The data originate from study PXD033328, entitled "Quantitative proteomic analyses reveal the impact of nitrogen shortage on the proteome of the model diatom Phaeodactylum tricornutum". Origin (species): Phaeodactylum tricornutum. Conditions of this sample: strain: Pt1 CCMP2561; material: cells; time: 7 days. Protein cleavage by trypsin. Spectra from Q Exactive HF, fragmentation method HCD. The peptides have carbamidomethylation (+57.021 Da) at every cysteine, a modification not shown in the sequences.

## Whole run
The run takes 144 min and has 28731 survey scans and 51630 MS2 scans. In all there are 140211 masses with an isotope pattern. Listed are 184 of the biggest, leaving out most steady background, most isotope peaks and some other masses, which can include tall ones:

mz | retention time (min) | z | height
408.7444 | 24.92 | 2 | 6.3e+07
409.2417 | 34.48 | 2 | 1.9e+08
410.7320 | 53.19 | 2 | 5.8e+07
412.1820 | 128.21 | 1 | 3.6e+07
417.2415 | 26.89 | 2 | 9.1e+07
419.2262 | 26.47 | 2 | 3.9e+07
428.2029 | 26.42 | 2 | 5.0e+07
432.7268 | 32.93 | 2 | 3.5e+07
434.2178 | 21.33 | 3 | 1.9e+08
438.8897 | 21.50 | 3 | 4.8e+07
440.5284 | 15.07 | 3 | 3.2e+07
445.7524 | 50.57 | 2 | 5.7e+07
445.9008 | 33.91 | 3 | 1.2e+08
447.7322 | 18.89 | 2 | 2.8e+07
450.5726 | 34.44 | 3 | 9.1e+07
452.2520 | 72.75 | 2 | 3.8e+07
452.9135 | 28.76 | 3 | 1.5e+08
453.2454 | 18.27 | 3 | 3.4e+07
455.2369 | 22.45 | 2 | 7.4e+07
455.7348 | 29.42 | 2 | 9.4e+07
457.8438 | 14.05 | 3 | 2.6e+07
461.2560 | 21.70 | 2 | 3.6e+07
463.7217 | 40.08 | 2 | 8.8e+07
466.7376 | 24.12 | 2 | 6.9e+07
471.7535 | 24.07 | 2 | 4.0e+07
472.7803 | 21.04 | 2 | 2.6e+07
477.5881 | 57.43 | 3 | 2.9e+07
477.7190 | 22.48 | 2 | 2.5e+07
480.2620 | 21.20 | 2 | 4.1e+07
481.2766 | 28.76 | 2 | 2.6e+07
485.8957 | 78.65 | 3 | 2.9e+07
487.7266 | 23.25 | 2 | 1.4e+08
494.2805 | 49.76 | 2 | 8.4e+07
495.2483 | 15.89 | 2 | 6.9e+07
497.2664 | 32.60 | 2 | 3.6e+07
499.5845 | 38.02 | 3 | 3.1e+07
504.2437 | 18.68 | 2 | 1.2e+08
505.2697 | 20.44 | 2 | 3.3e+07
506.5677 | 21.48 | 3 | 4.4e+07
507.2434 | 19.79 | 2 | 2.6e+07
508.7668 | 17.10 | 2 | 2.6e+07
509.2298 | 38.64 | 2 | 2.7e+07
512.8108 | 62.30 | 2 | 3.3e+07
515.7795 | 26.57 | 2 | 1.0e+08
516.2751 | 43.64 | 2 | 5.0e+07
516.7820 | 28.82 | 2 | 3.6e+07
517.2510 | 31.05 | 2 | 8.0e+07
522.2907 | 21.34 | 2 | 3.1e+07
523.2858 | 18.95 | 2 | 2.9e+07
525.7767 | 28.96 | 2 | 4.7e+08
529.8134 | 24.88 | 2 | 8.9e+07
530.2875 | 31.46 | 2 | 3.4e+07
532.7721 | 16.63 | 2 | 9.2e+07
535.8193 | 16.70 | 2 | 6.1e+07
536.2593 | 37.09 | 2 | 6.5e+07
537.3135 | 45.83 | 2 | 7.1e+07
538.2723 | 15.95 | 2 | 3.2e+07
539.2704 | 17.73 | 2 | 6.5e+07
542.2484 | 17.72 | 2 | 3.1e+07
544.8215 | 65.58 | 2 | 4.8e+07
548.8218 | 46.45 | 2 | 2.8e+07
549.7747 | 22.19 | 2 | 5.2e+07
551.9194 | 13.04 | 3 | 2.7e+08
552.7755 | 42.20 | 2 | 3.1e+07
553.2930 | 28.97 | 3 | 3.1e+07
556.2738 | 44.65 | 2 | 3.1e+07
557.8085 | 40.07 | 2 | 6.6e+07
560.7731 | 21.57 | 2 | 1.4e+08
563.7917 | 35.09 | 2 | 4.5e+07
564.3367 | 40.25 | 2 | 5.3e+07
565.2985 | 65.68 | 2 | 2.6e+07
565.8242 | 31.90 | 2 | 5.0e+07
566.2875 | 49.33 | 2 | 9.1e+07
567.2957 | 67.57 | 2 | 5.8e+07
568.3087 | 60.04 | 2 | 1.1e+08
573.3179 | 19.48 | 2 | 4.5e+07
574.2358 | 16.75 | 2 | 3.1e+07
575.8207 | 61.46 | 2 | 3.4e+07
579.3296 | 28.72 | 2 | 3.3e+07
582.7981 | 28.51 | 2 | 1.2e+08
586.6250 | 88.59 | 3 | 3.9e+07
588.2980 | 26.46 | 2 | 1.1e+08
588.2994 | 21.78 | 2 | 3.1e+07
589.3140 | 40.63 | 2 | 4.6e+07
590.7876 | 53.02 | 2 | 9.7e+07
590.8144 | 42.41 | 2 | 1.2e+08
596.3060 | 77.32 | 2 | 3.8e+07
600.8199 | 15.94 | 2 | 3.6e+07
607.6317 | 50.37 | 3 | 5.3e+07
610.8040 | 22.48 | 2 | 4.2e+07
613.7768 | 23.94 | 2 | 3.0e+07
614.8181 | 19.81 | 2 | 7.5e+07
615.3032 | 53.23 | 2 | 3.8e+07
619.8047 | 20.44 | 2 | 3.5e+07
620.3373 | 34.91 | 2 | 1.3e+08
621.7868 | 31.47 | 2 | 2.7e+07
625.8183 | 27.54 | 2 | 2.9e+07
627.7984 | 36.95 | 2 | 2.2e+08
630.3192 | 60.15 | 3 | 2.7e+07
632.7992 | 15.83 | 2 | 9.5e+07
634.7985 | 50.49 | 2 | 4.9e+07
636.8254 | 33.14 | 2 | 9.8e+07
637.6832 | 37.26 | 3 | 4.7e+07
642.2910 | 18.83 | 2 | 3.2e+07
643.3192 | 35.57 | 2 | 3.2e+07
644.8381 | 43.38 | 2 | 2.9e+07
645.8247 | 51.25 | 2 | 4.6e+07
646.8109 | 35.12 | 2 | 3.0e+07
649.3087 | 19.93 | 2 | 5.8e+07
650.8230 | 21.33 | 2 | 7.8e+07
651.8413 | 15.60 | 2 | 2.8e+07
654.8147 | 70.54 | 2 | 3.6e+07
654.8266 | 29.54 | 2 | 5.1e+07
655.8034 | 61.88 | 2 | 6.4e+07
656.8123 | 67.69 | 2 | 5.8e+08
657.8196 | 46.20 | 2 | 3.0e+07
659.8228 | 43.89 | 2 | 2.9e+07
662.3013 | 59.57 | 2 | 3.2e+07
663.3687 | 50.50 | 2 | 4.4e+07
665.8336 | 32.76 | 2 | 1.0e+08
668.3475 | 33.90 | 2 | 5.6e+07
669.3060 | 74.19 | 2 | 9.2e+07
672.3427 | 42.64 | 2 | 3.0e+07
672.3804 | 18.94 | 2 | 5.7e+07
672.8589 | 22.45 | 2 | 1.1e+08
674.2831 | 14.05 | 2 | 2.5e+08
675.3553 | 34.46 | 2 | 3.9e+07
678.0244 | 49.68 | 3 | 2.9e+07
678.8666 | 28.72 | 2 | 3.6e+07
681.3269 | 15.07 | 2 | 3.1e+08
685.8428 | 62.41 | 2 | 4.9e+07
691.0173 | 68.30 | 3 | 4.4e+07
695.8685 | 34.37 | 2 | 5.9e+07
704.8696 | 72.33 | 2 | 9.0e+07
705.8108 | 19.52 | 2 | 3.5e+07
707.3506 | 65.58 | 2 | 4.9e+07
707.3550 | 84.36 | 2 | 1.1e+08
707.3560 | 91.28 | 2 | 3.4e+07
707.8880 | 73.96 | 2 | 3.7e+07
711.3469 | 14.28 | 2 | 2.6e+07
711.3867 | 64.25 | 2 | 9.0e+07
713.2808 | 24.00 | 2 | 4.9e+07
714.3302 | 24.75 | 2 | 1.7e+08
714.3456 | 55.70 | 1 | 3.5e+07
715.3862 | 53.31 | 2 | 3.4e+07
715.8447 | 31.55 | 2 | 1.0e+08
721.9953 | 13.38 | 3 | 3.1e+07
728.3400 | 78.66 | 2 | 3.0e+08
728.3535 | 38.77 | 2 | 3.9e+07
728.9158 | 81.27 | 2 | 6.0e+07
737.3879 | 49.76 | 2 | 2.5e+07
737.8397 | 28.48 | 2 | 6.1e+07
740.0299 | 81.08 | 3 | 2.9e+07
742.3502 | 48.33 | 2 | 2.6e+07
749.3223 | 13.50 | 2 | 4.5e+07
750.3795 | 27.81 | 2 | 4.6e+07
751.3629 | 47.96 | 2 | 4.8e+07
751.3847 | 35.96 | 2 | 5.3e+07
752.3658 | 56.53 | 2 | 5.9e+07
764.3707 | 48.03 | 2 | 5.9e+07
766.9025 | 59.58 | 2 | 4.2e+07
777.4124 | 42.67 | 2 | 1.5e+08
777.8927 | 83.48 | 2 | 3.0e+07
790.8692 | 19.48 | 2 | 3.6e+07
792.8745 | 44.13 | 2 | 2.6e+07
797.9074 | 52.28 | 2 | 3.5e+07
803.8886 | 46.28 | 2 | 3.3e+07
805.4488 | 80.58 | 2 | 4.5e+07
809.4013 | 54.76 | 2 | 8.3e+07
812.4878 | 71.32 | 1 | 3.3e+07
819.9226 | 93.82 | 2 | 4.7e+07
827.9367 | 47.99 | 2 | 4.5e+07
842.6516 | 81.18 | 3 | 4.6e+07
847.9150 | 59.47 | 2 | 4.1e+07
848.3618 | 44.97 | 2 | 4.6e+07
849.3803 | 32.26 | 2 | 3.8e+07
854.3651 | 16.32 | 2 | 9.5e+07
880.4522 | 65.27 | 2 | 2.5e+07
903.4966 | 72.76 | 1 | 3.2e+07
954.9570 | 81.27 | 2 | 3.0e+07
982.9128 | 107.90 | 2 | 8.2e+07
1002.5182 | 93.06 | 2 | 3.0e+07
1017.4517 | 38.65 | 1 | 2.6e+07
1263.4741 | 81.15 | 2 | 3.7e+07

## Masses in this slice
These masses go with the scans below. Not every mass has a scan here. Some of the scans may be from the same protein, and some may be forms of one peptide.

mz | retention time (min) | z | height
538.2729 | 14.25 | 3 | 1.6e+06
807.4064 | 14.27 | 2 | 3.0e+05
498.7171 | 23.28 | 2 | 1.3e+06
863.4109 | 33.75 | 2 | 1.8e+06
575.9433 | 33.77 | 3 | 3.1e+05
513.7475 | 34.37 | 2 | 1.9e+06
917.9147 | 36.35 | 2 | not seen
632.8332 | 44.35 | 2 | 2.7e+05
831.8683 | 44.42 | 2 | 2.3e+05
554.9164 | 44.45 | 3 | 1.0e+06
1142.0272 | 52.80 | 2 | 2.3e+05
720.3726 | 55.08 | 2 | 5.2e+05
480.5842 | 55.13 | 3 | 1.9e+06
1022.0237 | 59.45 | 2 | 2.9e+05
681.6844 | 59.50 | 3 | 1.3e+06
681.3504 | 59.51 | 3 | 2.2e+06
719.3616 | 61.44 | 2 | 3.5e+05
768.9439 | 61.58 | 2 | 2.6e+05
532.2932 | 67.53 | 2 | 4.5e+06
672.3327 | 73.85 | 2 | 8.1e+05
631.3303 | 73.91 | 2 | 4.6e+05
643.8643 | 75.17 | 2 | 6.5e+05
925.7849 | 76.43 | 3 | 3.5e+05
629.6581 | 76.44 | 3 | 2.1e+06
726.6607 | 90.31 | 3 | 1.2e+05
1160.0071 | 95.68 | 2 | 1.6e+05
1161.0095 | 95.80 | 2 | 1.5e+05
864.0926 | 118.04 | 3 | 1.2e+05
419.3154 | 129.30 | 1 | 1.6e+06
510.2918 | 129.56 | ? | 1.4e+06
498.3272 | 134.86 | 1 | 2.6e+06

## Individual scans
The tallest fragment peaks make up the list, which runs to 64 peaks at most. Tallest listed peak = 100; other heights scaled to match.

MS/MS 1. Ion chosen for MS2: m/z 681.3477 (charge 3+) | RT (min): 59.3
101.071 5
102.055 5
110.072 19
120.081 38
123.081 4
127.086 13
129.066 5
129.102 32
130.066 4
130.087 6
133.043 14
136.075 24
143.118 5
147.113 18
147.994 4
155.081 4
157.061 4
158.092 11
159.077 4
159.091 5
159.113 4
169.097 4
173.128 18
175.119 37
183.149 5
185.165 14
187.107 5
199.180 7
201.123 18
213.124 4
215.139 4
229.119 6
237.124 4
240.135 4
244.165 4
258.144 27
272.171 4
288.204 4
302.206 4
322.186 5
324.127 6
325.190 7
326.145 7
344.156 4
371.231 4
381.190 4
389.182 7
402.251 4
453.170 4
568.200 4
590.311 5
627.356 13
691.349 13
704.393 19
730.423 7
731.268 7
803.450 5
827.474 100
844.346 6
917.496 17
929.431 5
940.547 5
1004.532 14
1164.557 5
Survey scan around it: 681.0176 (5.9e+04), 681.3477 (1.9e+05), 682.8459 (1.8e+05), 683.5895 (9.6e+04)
Top candidate: SGLLYDEGEHIPGSAAVVAR at M+1
Estimated confidence: fair
Annotated peaks: y1 +R at 175.119; y8 at 730.423; y9 +P at 827.474; y10 +I at 940.547; b3 +SGL at 258.144; b4 +L at 371.231; y1-NH3 at 158.092; b3-H2O at 240.135; internal EGEH at 453.170; Imm-E at 102.055; Imm-H at 110.072; Imm-Y at 136.075

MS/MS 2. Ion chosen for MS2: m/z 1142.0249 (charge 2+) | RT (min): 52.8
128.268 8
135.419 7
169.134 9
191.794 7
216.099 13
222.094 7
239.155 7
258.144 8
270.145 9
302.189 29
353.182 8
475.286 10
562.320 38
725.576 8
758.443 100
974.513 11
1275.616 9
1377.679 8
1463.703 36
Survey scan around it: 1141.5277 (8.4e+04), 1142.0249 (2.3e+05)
Top candidate: SQDGSTGSVSTDWSEPVSSIQK at M+1
Estimated confidence: good
Annotated peaks: y4 at 475.286; y5 +S at 562.320; y7 +PV at 758.443; y9 +SE at 974.513; y11 +DW at 1275.616; y13 +ST at 1463.703; b2 +SQ at 216.099; y2-NH3 at 258.144

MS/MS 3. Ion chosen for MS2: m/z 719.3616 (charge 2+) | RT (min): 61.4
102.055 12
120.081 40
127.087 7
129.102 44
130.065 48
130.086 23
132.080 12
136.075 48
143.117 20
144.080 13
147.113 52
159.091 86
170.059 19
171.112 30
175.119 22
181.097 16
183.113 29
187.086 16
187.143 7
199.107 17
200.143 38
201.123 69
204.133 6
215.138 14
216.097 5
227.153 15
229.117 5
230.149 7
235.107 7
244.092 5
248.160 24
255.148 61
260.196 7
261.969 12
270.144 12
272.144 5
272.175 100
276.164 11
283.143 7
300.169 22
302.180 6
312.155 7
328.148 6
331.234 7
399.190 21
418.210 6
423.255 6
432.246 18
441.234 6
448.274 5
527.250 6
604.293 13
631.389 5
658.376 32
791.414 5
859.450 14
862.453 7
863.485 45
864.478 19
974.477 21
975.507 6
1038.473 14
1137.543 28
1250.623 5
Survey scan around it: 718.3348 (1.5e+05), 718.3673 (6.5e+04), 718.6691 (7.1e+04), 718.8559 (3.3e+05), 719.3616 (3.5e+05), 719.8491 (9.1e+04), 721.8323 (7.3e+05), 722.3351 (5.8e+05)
Top candidate: WLYDNSPTEALK at M+1
Estimated confidence: firm
Annotated peaks: y1 +K at 147.113; y2 +L at 260.196; y3 +A at 331.234; y6 +PTE at 658.376; y8 +NS at 859.450; y9 +D at 974.477; y10 +Y at 1137.543; y11 +L at 1250.623; b2 +WL at 300.169; y1-H2O at 129.102; y1-NH3 at 130.086; a2 at 272.175; internal PTE at 328.148; Imm-E at 102.055; Imm-Y at 136.075; Imm-W at 159.091

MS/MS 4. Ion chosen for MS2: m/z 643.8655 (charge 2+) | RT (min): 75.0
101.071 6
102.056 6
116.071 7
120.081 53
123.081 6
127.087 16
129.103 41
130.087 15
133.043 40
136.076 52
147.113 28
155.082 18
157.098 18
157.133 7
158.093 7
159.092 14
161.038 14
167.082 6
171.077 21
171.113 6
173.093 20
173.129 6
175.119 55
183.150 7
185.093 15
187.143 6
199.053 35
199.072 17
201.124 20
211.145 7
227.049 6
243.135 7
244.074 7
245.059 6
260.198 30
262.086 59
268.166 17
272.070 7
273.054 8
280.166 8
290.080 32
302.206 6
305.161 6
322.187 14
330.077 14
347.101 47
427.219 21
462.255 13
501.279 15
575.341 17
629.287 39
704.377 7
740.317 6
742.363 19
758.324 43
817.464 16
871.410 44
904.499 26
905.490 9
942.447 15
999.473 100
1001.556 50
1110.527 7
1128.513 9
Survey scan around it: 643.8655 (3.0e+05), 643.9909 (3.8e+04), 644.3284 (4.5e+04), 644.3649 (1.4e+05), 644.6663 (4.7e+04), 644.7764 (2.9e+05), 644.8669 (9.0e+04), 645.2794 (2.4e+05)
Top candidate: ATIPSLELSDLK
Estimated confidence: firm
Annotated peaks: y1 +K at 147.113; y2 +L at 260.198; y4 +SD at 462.255; y5 +L at 575.341; y6 +E at 704.377; y7 +L at 817.464; y8 +S at 904.499; y9 +P at 1001.556; y9^2 at 501.279; b2 +AT at 173.093; y1-H2O at 129.103; y1-NH3 at 130.087; b2-H2O at 155.082; b3-H2O at 268.166; internal PSLE at 427.219; Imm-E at 102.056

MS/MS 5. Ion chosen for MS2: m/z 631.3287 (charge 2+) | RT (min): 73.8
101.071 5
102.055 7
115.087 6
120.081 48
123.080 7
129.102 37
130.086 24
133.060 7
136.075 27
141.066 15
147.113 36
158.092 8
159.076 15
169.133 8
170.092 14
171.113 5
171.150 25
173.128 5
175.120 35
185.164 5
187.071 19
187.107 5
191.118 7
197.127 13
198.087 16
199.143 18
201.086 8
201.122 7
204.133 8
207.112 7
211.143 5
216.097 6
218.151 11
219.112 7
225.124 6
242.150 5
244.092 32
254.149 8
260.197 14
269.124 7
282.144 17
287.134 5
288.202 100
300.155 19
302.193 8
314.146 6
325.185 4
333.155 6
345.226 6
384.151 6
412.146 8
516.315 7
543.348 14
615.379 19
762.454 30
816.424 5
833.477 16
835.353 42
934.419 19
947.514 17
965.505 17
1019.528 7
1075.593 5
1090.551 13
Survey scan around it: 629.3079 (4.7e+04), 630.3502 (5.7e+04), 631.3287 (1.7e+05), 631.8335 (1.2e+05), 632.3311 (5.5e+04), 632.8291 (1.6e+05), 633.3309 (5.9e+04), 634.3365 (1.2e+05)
Top candidate: ADGANAFVLDLR
Estimated confidence: firm
Annotated peaks: y1 +R at 175.120; y2 +L at 288.202; y4 +LD at 516.315; y5 +V at 615.379; y6 +F at 762.454; y7 +A at 833.477; y8 +N at 947.514; y10 +GA at 1075.593; b2 +AD at 187.071; b3 +G at 244.092; y1-NH3 at 158.092; b5-NH3 at 412.146; a2 at 159.076; a3 at 216.097; internal GANA at 314.146; internal NAF at 333.155; Imm-F at 120.081

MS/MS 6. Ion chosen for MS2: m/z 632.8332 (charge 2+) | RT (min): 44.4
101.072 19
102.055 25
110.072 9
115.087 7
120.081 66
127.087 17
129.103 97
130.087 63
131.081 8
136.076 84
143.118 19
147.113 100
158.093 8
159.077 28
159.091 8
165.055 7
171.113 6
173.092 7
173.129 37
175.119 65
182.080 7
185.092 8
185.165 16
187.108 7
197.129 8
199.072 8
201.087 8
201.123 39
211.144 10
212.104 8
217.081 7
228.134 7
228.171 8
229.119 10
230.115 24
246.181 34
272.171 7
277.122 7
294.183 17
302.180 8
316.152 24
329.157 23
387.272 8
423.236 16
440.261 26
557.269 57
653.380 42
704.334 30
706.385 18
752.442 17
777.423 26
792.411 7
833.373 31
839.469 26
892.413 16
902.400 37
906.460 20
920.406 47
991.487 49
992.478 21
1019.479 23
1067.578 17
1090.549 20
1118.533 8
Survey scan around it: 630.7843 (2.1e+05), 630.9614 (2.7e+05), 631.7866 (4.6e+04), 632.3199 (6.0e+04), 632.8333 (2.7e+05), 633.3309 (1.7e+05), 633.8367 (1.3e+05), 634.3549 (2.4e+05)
Top candidate: RGDIDFESVVK
Estimated confidence: firm
Annotated peaks: y1 +K at 147.113; y2 +V at 246.181; b3 +RGD at 329.157; b5 +ID at 557.269; b6 +F at 704.334; b7 +E at 833.373; b8 +S at 920.406; b9 +V at 1019.479; b10 +V at 1118.533; y1-H2O at 129.103; y1-NH3 at 130.087; y2-H2O at 228.171; y10-H2O at 1090.549; b8-H2O at 902.400; a8 at 892.413; a9 at 991.487; internal ESV at 316.152; Imm-E at 102.055; Imm-F at 120.081

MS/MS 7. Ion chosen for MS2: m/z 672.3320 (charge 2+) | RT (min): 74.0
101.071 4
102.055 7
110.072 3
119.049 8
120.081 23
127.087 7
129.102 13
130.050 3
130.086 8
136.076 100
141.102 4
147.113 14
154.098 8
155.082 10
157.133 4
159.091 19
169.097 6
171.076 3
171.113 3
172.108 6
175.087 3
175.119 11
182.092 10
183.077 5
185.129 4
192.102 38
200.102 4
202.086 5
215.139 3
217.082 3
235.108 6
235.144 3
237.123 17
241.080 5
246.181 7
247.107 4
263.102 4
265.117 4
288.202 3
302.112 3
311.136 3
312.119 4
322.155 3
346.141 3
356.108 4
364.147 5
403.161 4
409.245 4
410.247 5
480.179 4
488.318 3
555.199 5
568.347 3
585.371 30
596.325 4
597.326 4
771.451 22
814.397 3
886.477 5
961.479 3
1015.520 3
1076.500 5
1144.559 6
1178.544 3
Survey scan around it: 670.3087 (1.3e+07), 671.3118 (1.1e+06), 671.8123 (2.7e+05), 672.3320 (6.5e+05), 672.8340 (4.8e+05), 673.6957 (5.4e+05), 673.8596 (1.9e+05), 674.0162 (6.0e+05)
Top candidate: QAEEDWPSLLR
Estimated confidence: firm
Annotated peaks: y1 +R at 175.119; y2 +L at 288.202; y4 +SL at 488.318; y5 +P at 585.371; y6 +W at 771.451; y7 +D at 886.477; y8 +E at 1015.520; y9 +E at 1144.559; b2 +QA at 200.102; y5-NH3 at 568.347; b2-H2O at 182.092; b2-NH3 at 183.077; b3-H2O at 311.136; b3-NH3 at 312.119; b5-H2O at 555.199; a1 at 101.071; a2 at 172.108; Imm-E at 102.055; Imm-W at 159.091

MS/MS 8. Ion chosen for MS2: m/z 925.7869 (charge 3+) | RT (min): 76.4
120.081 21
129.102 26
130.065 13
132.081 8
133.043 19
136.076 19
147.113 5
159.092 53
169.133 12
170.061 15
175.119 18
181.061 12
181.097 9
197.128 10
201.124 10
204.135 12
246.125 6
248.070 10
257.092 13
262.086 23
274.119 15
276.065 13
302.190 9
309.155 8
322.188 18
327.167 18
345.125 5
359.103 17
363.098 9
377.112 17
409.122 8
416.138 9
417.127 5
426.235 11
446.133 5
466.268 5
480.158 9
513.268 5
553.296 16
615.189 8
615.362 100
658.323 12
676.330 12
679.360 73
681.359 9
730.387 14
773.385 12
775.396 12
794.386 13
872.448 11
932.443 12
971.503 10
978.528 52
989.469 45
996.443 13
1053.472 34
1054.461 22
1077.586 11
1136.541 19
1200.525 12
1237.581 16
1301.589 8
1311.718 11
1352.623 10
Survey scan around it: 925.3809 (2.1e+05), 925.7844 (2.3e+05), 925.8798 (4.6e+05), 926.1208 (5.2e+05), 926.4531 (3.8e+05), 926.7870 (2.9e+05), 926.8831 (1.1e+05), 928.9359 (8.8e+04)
Top candidate: NM(ox)M(ox)AEFAPVKDEGFVVPTQVSYVGK
Estimated confidence: good
Annotated peaks: y1 +K at 147.113; y2 +G at 204.135; y4 +YV at 466.268; y5 +S at 553.296; y9 at 978.528; y10 +V at 1077.586; b2 +NM(ox) at 262.086; b3 +M(ox) at 409.122; b4 +A at 480.158; y1-H2O at 129.102; b3-CH4SO at 345.125; b18-H2O^2 at 989.469; internal PTQ-H2O at 309.155; internal PTQ at 327.167; internal VPTQ at 426.235; internal PTQVS at 513.268; internal PTQVSY at 676.330; Imm-F at 120.081; Imm-Y at 136.076

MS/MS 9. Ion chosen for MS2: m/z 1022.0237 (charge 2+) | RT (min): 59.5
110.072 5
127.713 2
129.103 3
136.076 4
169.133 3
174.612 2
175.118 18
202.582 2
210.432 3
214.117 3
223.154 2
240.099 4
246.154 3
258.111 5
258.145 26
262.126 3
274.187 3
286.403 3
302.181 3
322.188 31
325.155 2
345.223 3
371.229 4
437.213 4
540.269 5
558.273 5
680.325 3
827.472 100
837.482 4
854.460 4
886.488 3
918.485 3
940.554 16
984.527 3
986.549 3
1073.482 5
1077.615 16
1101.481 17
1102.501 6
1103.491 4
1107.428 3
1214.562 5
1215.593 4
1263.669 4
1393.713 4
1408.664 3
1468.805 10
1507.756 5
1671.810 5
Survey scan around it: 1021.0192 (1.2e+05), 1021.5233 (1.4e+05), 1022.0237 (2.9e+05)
Top candidate: SGLLYDEGEHIPGSAAVVAR at M+2
Estimated confidence: firm
Annotated peaks: y1 +R at 175.118; y2 +A at 246.154; y3 +V at 345.223; y9 at 827.472; y10 +I at 940.554; y11 +H at 1077.615; y13 +GE at 1263.669; y15 +DE at 1507.756; b3 +SGL at 258.145; b4 +L at 371.229; b10 at 1101.481; b11 +I at 1214.562; a10 at 1073.482; internal GEHI at 437.213; Imm-H at 110.072; Imm-Y at 136.076

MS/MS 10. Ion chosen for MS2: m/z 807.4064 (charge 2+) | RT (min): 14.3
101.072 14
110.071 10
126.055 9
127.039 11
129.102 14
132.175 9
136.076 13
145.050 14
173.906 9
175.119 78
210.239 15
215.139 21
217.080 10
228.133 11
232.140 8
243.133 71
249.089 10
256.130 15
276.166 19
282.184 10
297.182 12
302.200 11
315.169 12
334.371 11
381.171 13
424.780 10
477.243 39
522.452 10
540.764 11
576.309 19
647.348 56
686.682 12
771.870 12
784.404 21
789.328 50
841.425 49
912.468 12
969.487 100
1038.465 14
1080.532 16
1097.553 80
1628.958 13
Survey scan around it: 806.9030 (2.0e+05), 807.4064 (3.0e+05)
Top candidate: LESSVQGAGHAVSNTR at M+1
Estimated confidence: firm
Annotated peaks: y1 +R at 175.119; y2 +T at 276.166; y4 +SN at 477.243; y5 +V at 576.309; y6 +A at 647.348; y7 +H at 784.404; y8 +G at 841.425; y9 +A at 912.468; y10 +G at 969.487; y11 +Q at 1097.553; b2 +LE at 243.133; y11-NH3 at 1080.532; y11-NH3^2 at 540.764; a2 at 215.139; internal ES at 217.080; internal VQ at 228.133; Imm-Q at 101.072; Imm-H at 110.071

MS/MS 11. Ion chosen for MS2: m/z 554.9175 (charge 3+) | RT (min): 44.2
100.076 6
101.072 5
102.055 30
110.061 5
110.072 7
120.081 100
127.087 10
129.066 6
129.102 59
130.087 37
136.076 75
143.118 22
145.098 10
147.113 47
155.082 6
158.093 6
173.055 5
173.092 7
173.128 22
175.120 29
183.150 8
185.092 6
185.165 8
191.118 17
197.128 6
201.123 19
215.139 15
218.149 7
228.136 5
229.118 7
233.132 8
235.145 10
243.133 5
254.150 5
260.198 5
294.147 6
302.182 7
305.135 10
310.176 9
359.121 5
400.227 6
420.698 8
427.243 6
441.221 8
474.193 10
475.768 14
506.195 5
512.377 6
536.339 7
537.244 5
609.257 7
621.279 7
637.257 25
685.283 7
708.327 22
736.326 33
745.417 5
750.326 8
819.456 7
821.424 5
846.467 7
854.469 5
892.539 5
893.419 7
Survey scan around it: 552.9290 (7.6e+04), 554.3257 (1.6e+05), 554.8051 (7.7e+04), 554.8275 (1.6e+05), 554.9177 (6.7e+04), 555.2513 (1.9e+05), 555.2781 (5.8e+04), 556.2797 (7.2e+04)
Top candidate: SDRDYVLEEDFM(ox)K
Estimated confidence: firm
Annotated peaks: y1 +K at 147.113; y2 +M(ox) at 294.147; y3 +F at 441.221; y5 +ED at 685.283; b4 at 474.193; b5 +Y at 637.257; b6 +V at 736.326; y1-H2O at 129.102; y1-NH3 at 130.087; y6-CH4SO at 750.326; a6 at 708.327; Imm-E at 102.055; Imm-F at 120.081; Imm-Y at 136.076

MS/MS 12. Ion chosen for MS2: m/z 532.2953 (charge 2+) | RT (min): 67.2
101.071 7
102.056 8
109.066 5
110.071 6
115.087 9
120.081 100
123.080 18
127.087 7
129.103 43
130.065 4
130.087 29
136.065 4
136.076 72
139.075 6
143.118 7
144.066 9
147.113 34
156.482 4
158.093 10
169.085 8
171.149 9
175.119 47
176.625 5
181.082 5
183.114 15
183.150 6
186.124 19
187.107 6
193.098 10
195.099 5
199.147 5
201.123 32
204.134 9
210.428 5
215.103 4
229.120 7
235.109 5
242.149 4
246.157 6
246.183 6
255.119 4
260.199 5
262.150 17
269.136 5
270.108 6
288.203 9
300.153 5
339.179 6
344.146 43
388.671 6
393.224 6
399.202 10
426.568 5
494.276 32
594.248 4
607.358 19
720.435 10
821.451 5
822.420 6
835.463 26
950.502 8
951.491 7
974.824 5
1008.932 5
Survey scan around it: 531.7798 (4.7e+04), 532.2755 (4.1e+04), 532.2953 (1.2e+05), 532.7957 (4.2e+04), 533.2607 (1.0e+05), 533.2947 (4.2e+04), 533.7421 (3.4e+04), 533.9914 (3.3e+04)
Top candidate: IDDLITFAR
Estimated confidence: firm
Annotated peaks: y1 +R at 175.119; y2 +A at 246.157; y3 +F at 393.224; y4 +T at 494.276; y5 +I at 607.358; y6 +L at 720.435; y7 +D at 835.463; y8 +D at 950.502; b2 +ID at 229.120; b3 +D at 344.146; y1-NH3 at 158.093; a2 at 201.123; Imm-F at 120.081

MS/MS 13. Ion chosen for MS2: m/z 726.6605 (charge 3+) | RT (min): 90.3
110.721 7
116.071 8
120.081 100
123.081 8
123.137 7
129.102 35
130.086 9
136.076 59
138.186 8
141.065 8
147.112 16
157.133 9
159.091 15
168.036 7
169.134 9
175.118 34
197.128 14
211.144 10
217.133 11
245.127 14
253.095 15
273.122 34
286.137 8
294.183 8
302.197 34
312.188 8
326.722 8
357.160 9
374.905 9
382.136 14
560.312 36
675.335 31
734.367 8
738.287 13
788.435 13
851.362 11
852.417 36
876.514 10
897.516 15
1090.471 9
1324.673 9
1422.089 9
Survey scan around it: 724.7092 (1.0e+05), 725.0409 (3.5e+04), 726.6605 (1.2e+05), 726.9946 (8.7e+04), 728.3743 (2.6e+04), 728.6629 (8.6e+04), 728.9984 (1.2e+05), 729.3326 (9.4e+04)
Top candidate: DHEPCVIFM(ox)DEIDAIGGSR at M+1
Estimated confidence: good
Annotated peaks: y1 +R at 175.118; y6 at 560.312; y7 +D at 675.335; y8 +I at 788.435; b2 +DH at 253.095; b3 +E at 382.136; b6 +PCV at 738.287; b7 +I at 851.362; y2-NH3 at 245.127; internal PCV at 357.160; Imm-F at 120.081

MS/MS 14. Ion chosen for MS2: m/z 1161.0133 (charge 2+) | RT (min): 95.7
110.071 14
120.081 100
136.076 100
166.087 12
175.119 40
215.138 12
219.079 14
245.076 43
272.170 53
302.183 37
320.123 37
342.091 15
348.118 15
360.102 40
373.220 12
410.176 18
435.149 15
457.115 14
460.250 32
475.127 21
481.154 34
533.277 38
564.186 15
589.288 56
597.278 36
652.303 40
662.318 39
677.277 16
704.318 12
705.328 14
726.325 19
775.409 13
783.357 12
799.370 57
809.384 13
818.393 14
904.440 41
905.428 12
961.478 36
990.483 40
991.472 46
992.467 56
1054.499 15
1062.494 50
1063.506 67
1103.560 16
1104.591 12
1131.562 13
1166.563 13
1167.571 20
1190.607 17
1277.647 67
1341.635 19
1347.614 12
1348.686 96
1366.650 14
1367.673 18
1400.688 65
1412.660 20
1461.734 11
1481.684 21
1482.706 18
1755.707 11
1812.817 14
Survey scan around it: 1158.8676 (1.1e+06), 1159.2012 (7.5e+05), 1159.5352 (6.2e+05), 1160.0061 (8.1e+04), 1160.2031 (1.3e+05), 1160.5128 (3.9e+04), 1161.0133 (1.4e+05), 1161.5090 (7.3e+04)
Top candidate: DGFDEDDIASSLNTIEFQM(ox)R at M+2
Estimated confidence: firm
Annotated peaks: y1 +R at 175.119; y4 +FQM(ox) at 597.278; y5 +E at 726.325; y8 +NTI at 1054.499; y9 +L at 1167.571; y11 +SS at 1341.635; y12 +A at 1412.660; b3 +DGF at 320.123; b4 +D at 435.149; b5 +E at 564.186; y4-CH4SO at 533.277; y6-CH4SO at 775.409; y10-CH4SO at 1190.607; y11-CH4SO at 1277.647; y11-H2O^2 at 662.318; y12-CH4SO at 1348.686; Imm-F at 120.081

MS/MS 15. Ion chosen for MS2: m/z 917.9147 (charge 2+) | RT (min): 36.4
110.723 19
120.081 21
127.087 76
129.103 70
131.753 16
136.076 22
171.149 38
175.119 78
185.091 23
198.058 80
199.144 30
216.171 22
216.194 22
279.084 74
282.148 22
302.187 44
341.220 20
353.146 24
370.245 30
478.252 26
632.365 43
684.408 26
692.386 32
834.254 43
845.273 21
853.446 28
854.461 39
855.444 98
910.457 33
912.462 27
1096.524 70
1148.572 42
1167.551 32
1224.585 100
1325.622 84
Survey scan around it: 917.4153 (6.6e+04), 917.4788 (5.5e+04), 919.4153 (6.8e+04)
Top candidate: MM(ox)TQTGAGEYDSVALSR at M+2
Estimated confidence: tentative
Competing matches: M(ox)MTQTGAGEYDSVALSR at M+2 (tentative)
The site of the modification is ambiguous.
Annotated peaks for the leading candidate: y1 +R at 175.119; y6 at 632.365; y8 +YD at 910.457; y10 +GE at 1096.524; y11 +A at 1167.551; y12 +G at 1224.585; y13 +T at 1325.622; b2 +MM(ox) at 279.084; Imm-Y at 136.076

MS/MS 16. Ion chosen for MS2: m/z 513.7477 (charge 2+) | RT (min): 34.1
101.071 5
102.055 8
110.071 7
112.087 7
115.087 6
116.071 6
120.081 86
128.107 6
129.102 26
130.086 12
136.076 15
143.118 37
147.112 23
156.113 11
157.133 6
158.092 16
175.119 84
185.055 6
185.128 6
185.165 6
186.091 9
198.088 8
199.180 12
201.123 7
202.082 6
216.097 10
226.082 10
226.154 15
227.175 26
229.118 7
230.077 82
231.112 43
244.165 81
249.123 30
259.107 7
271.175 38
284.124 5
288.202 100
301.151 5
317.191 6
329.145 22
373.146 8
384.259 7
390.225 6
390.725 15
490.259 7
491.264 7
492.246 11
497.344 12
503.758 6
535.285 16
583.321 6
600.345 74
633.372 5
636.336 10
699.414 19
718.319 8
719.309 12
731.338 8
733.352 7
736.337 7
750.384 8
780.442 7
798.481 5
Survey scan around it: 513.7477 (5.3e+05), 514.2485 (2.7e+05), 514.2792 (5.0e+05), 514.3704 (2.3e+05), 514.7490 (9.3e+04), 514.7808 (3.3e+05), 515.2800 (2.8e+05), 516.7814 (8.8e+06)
Top candidate: EFNTGSFPK
Estimated confidence: firm
Annotated peaks: y1 +K at 147.112; y2 +P at 244.165; y5 +GSF at 535.285; y6 +T at 636.336; y7 +N at 750.384; y1-H2O at 129.102; y1-NH3 at 130.086; y2-H2O at 226.154; y7-NH3 at 733.352; b2-H2O at 259.107; b3-H2O at 373.146; a1 at 102.055; a2 at 249.123; Imm-F at 120.081

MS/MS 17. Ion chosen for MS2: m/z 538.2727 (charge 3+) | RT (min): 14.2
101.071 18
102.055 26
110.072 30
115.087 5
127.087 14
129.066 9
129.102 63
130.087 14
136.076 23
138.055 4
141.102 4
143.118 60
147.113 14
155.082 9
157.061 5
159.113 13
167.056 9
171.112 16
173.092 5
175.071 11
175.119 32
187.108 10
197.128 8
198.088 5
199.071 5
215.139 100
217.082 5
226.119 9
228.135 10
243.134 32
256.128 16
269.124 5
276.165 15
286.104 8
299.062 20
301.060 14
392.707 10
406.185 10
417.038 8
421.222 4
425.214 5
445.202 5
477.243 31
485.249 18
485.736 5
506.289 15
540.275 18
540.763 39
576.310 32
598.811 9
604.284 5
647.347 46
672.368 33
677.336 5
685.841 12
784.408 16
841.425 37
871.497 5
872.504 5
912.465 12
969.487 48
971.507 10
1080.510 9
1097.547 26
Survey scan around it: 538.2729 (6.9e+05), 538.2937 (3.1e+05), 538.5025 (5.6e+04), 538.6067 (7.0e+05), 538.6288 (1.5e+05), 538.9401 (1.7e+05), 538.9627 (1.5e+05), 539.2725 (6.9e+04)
Top candidate: LESSVQGAGHAVSNTR
Estimated confidence: firm
Annotated peaks: y1 +R at 175.119; y2 +T at 276.165; y4 +SN at 477.243; y5 +V at 576.310; y6 +A at 647.347; y7 +H at 784.408; y7^2 at 392.707; y8 +G at 841.425; y8^2 at 421.222; y9 +A at 912.465; y10 +G at 969.487; y10^2 at 485.249; y11 +Q at 1097.547; y12^2 +V at 598.811; y14^2 +SS at 685.841; b2 +LE at 243.134; y11-NH3 at 1080.510; y11-H2O^2 at 540.275; y11-NH3^2 at 540.763; y14-NH3^2 at 677.336; a2 at 215.139; internal GA at 129.066; internal AV-CO at 143.118; internal SS-H2O at 157.061; internal SV-CO at 159.113; internal AV at 171.112; internal SS at 175.071; internal SV at 187.108; internal ES-H2O at 199.071; internal ES at 217.082; internal VQ at 228.135; Imm-Q at 101.071; Imm-E at 102.055; Imm-H at 110.072

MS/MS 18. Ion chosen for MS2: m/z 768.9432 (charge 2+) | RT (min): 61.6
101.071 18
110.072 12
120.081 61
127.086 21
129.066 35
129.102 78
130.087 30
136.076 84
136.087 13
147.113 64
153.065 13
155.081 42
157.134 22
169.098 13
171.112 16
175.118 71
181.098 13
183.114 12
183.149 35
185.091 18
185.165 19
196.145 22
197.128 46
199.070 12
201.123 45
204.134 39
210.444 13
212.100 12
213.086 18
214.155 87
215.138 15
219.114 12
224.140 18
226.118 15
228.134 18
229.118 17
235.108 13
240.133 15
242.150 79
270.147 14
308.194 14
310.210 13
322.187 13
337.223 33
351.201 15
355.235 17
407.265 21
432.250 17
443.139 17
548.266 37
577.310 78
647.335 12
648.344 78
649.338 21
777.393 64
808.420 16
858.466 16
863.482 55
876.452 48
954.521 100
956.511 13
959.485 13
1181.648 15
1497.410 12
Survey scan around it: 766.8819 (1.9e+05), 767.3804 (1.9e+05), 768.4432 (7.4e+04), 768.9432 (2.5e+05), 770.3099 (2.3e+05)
Top candidate: QIIVGAPPIVGSAADK at M+1
Estimated confidence: good
Annotated peaks: y1 +K at 147.113; y6 at 548.266; y7 +V at 647.335; y10 +PPI at 954.521; y13 +VGA at 1181.648; b2 +QI at 242.150; b3 +I at 355.235; y1-H2O at 129.102; y1-NH3 at 130.087; b2-H2O at 224.140; b3-H2O at 337.223; a1 at 101.071; a2 at 214.155; internal GAP at 226.118; internal VGA at 228.134; internal PPI at 308.194; internal PIV at 310.210; internal PPIV at 407.265; y7 M+1 at 648.344

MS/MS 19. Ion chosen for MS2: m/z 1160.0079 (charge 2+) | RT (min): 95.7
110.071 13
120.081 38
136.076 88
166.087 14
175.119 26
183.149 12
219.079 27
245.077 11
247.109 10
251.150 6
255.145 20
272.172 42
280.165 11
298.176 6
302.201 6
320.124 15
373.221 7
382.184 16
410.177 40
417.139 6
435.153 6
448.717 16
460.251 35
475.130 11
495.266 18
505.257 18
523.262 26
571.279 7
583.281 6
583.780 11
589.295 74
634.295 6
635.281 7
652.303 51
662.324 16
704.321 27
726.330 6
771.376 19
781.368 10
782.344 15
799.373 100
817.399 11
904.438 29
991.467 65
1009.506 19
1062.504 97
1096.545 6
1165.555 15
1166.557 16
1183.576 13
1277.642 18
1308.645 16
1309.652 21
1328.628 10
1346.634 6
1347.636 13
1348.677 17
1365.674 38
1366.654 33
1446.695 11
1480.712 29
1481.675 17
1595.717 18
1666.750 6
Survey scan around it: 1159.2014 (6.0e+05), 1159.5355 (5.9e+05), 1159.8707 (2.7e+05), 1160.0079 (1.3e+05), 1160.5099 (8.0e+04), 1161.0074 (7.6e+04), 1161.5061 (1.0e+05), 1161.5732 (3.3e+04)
Top candidate: DGFDEDDIASSLNTIEFQM(ox)R
Estimated confidence: tentative
Annotated peaks: y1 +R at 175.119; y5 at 726.330; b3 +DGF at 320.124; b4 +D at 435.153; y11-CH4SO at 1277.642; y11-H2O^2 at 662.324; y12-CH4SO at 1348.677; b4-H2O at 417.139; Imm-F at 120.081

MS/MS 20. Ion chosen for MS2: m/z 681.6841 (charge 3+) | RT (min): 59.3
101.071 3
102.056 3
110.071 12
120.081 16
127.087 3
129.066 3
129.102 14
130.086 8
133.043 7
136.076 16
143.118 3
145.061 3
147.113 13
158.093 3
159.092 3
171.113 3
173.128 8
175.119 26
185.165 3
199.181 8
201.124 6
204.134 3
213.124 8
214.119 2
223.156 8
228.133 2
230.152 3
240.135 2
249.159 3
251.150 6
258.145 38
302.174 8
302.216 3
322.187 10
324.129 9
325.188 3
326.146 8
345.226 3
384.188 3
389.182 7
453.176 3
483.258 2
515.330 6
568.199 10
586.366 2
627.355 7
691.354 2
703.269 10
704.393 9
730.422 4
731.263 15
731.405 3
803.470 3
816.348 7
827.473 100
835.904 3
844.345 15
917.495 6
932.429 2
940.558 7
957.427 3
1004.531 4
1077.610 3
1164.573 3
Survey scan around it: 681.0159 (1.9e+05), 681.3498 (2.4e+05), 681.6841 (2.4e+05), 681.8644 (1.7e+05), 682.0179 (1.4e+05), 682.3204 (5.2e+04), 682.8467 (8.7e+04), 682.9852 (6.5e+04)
Top candidate: SGLLYDEGEHIPGSAAVVAR at M+2
Estimated confidence: firm
Annotated peaks: y1 +R at 175.119; y3 +VA at 345.226; y5 +AV at 515.330; y6 +A at 586.366; y8 +GS at 730.422; y9 +P at 827.473; y10 +I at 940.558; y11 +H at 1077.610; y16^2 at 835.904; b2 +SG at 145.061; b3 +L at 258.145; y1-NH3 at 158.093; b3-H2O at 240.135; a3 at 230.152; internal GL-CO at 143.118; internal GL at 171.113; internal HI-CO at 223.156; internal HI at 251.150; internal GEH at 324.129; internal PGSAA at 384.188; internal EGEH at 453.176; internal PGSAAV at 483.258; Imm-E at 102.056; Imm-H at 110.071; Imm-Y at 136.076

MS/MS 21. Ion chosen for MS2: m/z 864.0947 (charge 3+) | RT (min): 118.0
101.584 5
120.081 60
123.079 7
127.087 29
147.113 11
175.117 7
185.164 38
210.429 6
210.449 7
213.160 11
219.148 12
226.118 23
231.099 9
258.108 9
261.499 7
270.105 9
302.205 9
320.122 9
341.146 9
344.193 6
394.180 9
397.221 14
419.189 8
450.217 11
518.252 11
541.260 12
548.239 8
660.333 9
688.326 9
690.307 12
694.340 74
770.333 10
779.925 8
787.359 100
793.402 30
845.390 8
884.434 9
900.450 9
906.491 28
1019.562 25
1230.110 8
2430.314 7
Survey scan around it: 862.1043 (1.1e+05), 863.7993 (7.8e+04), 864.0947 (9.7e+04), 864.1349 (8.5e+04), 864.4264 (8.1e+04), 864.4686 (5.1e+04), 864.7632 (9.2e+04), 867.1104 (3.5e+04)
Top candidate: VFGDIQPSVEQFLTELPGDANGEK
Estimated confidence: good
Annotated peaks: y1 +K at 147.113; y5 at 518.252; y7 +GD at 690.307; y8 +P at 787.359; y8^2 at 394.180; y9 +L at 900.450; b4 at 419.189; b6 +IQ at 660.333; y8-NH3 at 770.333; a2 at 219.148; internal FGD at 320.122; internal PGDA at 341.146; internal PSVEQ at 541.260; internal PSVEQF at 688.326; Imm-F at 120.081

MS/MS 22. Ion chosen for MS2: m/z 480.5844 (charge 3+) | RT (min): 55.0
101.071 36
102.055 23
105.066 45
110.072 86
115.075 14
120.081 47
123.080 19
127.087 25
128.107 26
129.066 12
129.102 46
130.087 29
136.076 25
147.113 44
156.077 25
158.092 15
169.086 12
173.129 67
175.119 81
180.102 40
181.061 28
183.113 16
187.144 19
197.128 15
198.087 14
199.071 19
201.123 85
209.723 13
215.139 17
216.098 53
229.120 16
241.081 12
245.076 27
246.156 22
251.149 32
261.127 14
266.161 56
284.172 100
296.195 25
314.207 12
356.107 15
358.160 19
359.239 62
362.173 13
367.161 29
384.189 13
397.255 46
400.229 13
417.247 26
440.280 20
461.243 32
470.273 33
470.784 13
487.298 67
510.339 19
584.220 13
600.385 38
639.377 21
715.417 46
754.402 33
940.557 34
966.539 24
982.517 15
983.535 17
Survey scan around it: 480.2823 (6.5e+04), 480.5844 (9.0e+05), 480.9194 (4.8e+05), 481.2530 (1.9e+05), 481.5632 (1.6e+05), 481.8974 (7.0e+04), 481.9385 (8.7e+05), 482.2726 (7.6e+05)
Top candidate: LSQEDLDEIIHK
Estimated confidence: firm
Annotated peaks: y1 +K at 147.113; y2 +H at 284.172; y3 +I at 397.255; y4 +I at 510.339; y5 +E at 639.377; y6 +D at 754.402; y8 +DL at 982.517; b2 +LS at 201.123; y1-H2O at 129.102; y1-NH3 at 130.087; y2-H2O at 266.161; b2-H2O at 183.113; a2 at 173.129; internal EDL at 358.160; Imm-Q at 101.071; Imm-E at 102.055; Imm-H at 110.072

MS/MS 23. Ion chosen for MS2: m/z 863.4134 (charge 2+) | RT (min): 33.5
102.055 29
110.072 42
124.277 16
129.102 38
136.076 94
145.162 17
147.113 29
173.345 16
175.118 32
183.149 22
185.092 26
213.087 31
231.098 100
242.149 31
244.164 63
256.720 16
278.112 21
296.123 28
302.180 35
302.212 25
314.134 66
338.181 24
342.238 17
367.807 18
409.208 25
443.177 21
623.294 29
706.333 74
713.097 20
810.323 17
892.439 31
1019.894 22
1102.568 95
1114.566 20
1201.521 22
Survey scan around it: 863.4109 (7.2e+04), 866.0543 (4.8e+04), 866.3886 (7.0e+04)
Top candidate: ETTEYPISVTQNESK
Estimated confidence: good
Annotated peaks: y1 +K at 147.113; y6 at 706.333; y8 +SV at 892.439; y10 +PI at 1102.568; b2 +ET at 231.098; y1-H2O at 129.102; b2-H2O at 213.087; b3-H2O at 314.134; b4-H2O at 443.177; a1 at 102.055; Imm-Y at 136.076

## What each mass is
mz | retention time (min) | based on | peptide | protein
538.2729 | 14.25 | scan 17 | LESSVQGAGHAVSNTR | Peptidase M16C associated domain-containing protein (B7FSD7)
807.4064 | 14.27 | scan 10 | LESSVQGAGHAVSNTR at M+1 | Peptidase M16C associated domain-containing protein (B7FSD7)
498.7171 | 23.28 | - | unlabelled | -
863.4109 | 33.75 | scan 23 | ETTEYPISVTQNESK | Peptidase M16C associated domain-containing protein (B7FSD7)
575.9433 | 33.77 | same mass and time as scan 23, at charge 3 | ETTEYPISVTQNESK | Peptidase M16C associated domain-containing protein (B7FSD7)
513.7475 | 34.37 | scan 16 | EFNTGSFPK | Peptidase M16C associated domain-containing protein (B7FSD7)
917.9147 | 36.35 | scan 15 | MM(ox)TQTGAGEYDSVALSR at M+2 (site uncertain) | Peptidase M16C associated domain-containing protein (B7FSD7)
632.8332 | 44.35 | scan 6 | RGDIDFESVVK | AAA+ ATPase domain-containing protein (A0A8J9SIG7)
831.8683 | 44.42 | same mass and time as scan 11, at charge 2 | SDRDYVLEEDFM(ox)K | AAA+ ATPase domain-containing protein (A0A8J9SIG7)
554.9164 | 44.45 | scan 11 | SDRDYVLEEDFM(ox)K | AAA+ ATPase domain-containing protein (A0A8J9SIG7)
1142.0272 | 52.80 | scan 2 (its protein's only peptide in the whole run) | SQDGSTGSVSTDWSEPVSSIQK at M+1 | Uncharacterized protein (B7G772) (rests on one peptide)
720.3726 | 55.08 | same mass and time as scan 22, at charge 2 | LSQEDLDEIIHK | Peptidase M16C associated domain-containing protein (B7FSD7)
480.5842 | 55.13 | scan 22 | LSQEDLDEIIHK | Peptidase M16C associated domain-containing protein (B7FSD7)
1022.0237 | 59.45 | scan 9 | SGLLYDEGEHIPGSAAVVAR at M+2 | Peptidase M16C associated domain-containing protein (B7FSD7)
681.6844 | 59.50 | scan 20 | SGLLYDEGEHIPGSAAVVAR at M+2 | Peptidase M16C associated domain-containing protein (B7FSD7)
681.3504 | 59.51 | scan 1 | SGLLYDEGEHIPGSAAVVAR at M+1 (uncertain) | Peptidase M16C associated domain-containing protein (B7FSD7), if the peptide is right
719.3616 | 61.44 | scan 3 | WLYDNSPTEALK at M+1 | Peptidase M16C associated domain-containing protein (B7FSD7)
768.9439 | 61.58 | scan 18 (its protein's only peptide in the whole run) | QIIVGAPPIVGSAADK at M+1 | PDZ domain-containing protein (A0A8J9SZZ3) (rests on one peptide)
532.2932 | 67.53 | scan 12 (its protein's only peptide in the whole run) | IDDLITFAR | Uncharacterized protein (B7G772) (rests on one peptide)
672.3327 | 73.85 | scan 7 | QAEEDWPSLLR | Peptidase M16C associated domain-containing protein (B7FSD7)
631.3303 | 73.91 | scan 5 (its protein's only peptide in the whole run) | ADGANAFVLDLR | PDZ domain-containing protein (A0A8J9SZZ3) (rests on one peptide)
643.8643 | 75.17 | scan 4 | ATIPSLELSDLK | Peptidase M16C associated domain-containing protein (B7FSD7)
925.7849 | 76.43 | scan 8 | NM(ox)M(ox)AEFAPVKDEGFVVPTQVSYVGK | Peptidase M16C associated domain-containing protein (B7FSD7)
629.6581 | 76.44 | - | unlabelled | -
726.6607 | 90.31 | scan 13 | DHEPCVIFM(ox)DEIDAIGGSR at M+1 | AAA+ ATPase domain-containing protein (A0A8J9SIG7)
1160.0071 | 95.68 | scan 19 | DGFDEDDIASSLNTIEFQM(ox)R (uncertain) | Peptidase M16C associated domain-containing protein (B7FSD7), if the peptide is right
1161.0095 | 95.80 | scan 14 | DGFDEDDIASSLNTIEFQM(ox)R at M+2 | Peptidase M16C associated domain-containing protein (B7FSD7)
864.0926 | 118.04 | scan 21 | VFGDIQPSVEQFLTELPGDANGEK | Peptidase M16C associated domain-containing protein (B7FSD7)
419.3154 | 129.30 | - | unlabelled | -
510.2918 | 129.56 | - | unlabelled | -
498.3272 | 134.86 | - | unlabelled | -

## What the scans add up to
- Scans 2 and 12: 2 peptides of Uncharacterized protein (PHATRDRAFT_48457, B7G772). These scans cover residues 121-151 of its 390 residues.
- Scans 3, 4, 7, 8, 9, 10, 14, 15, 16, 17, 20, 21, 22 and 23: 12 peptides of Peptidase M16C associated domain-containing protein (PHATRDRAFT_232, B7FSD7). These scans cover residues 369-397, 409-420, 484-495, 513-524, 526-540, 582-598, 680-695, 725-735, 764-787 and 804-848 of its 986 residues. Scans 1 and 19 may belong here too.
- Scans 5 and 18: 2 peptides of PDZ domain-containing protein (PTTT1_LOCUS8290, A0A8J9SZZ3). These scans cover residues 95-110 and 219-230 of its 356 residues.
- Scans 6, 11 and 13: 3 peptides of AAA+ ATPase domain-containing protein (PTTT1_LOCUS55225, A0A8J9SIG7). These scans cover residues 256-274, 355-365 and 389-401 of its 421 residues.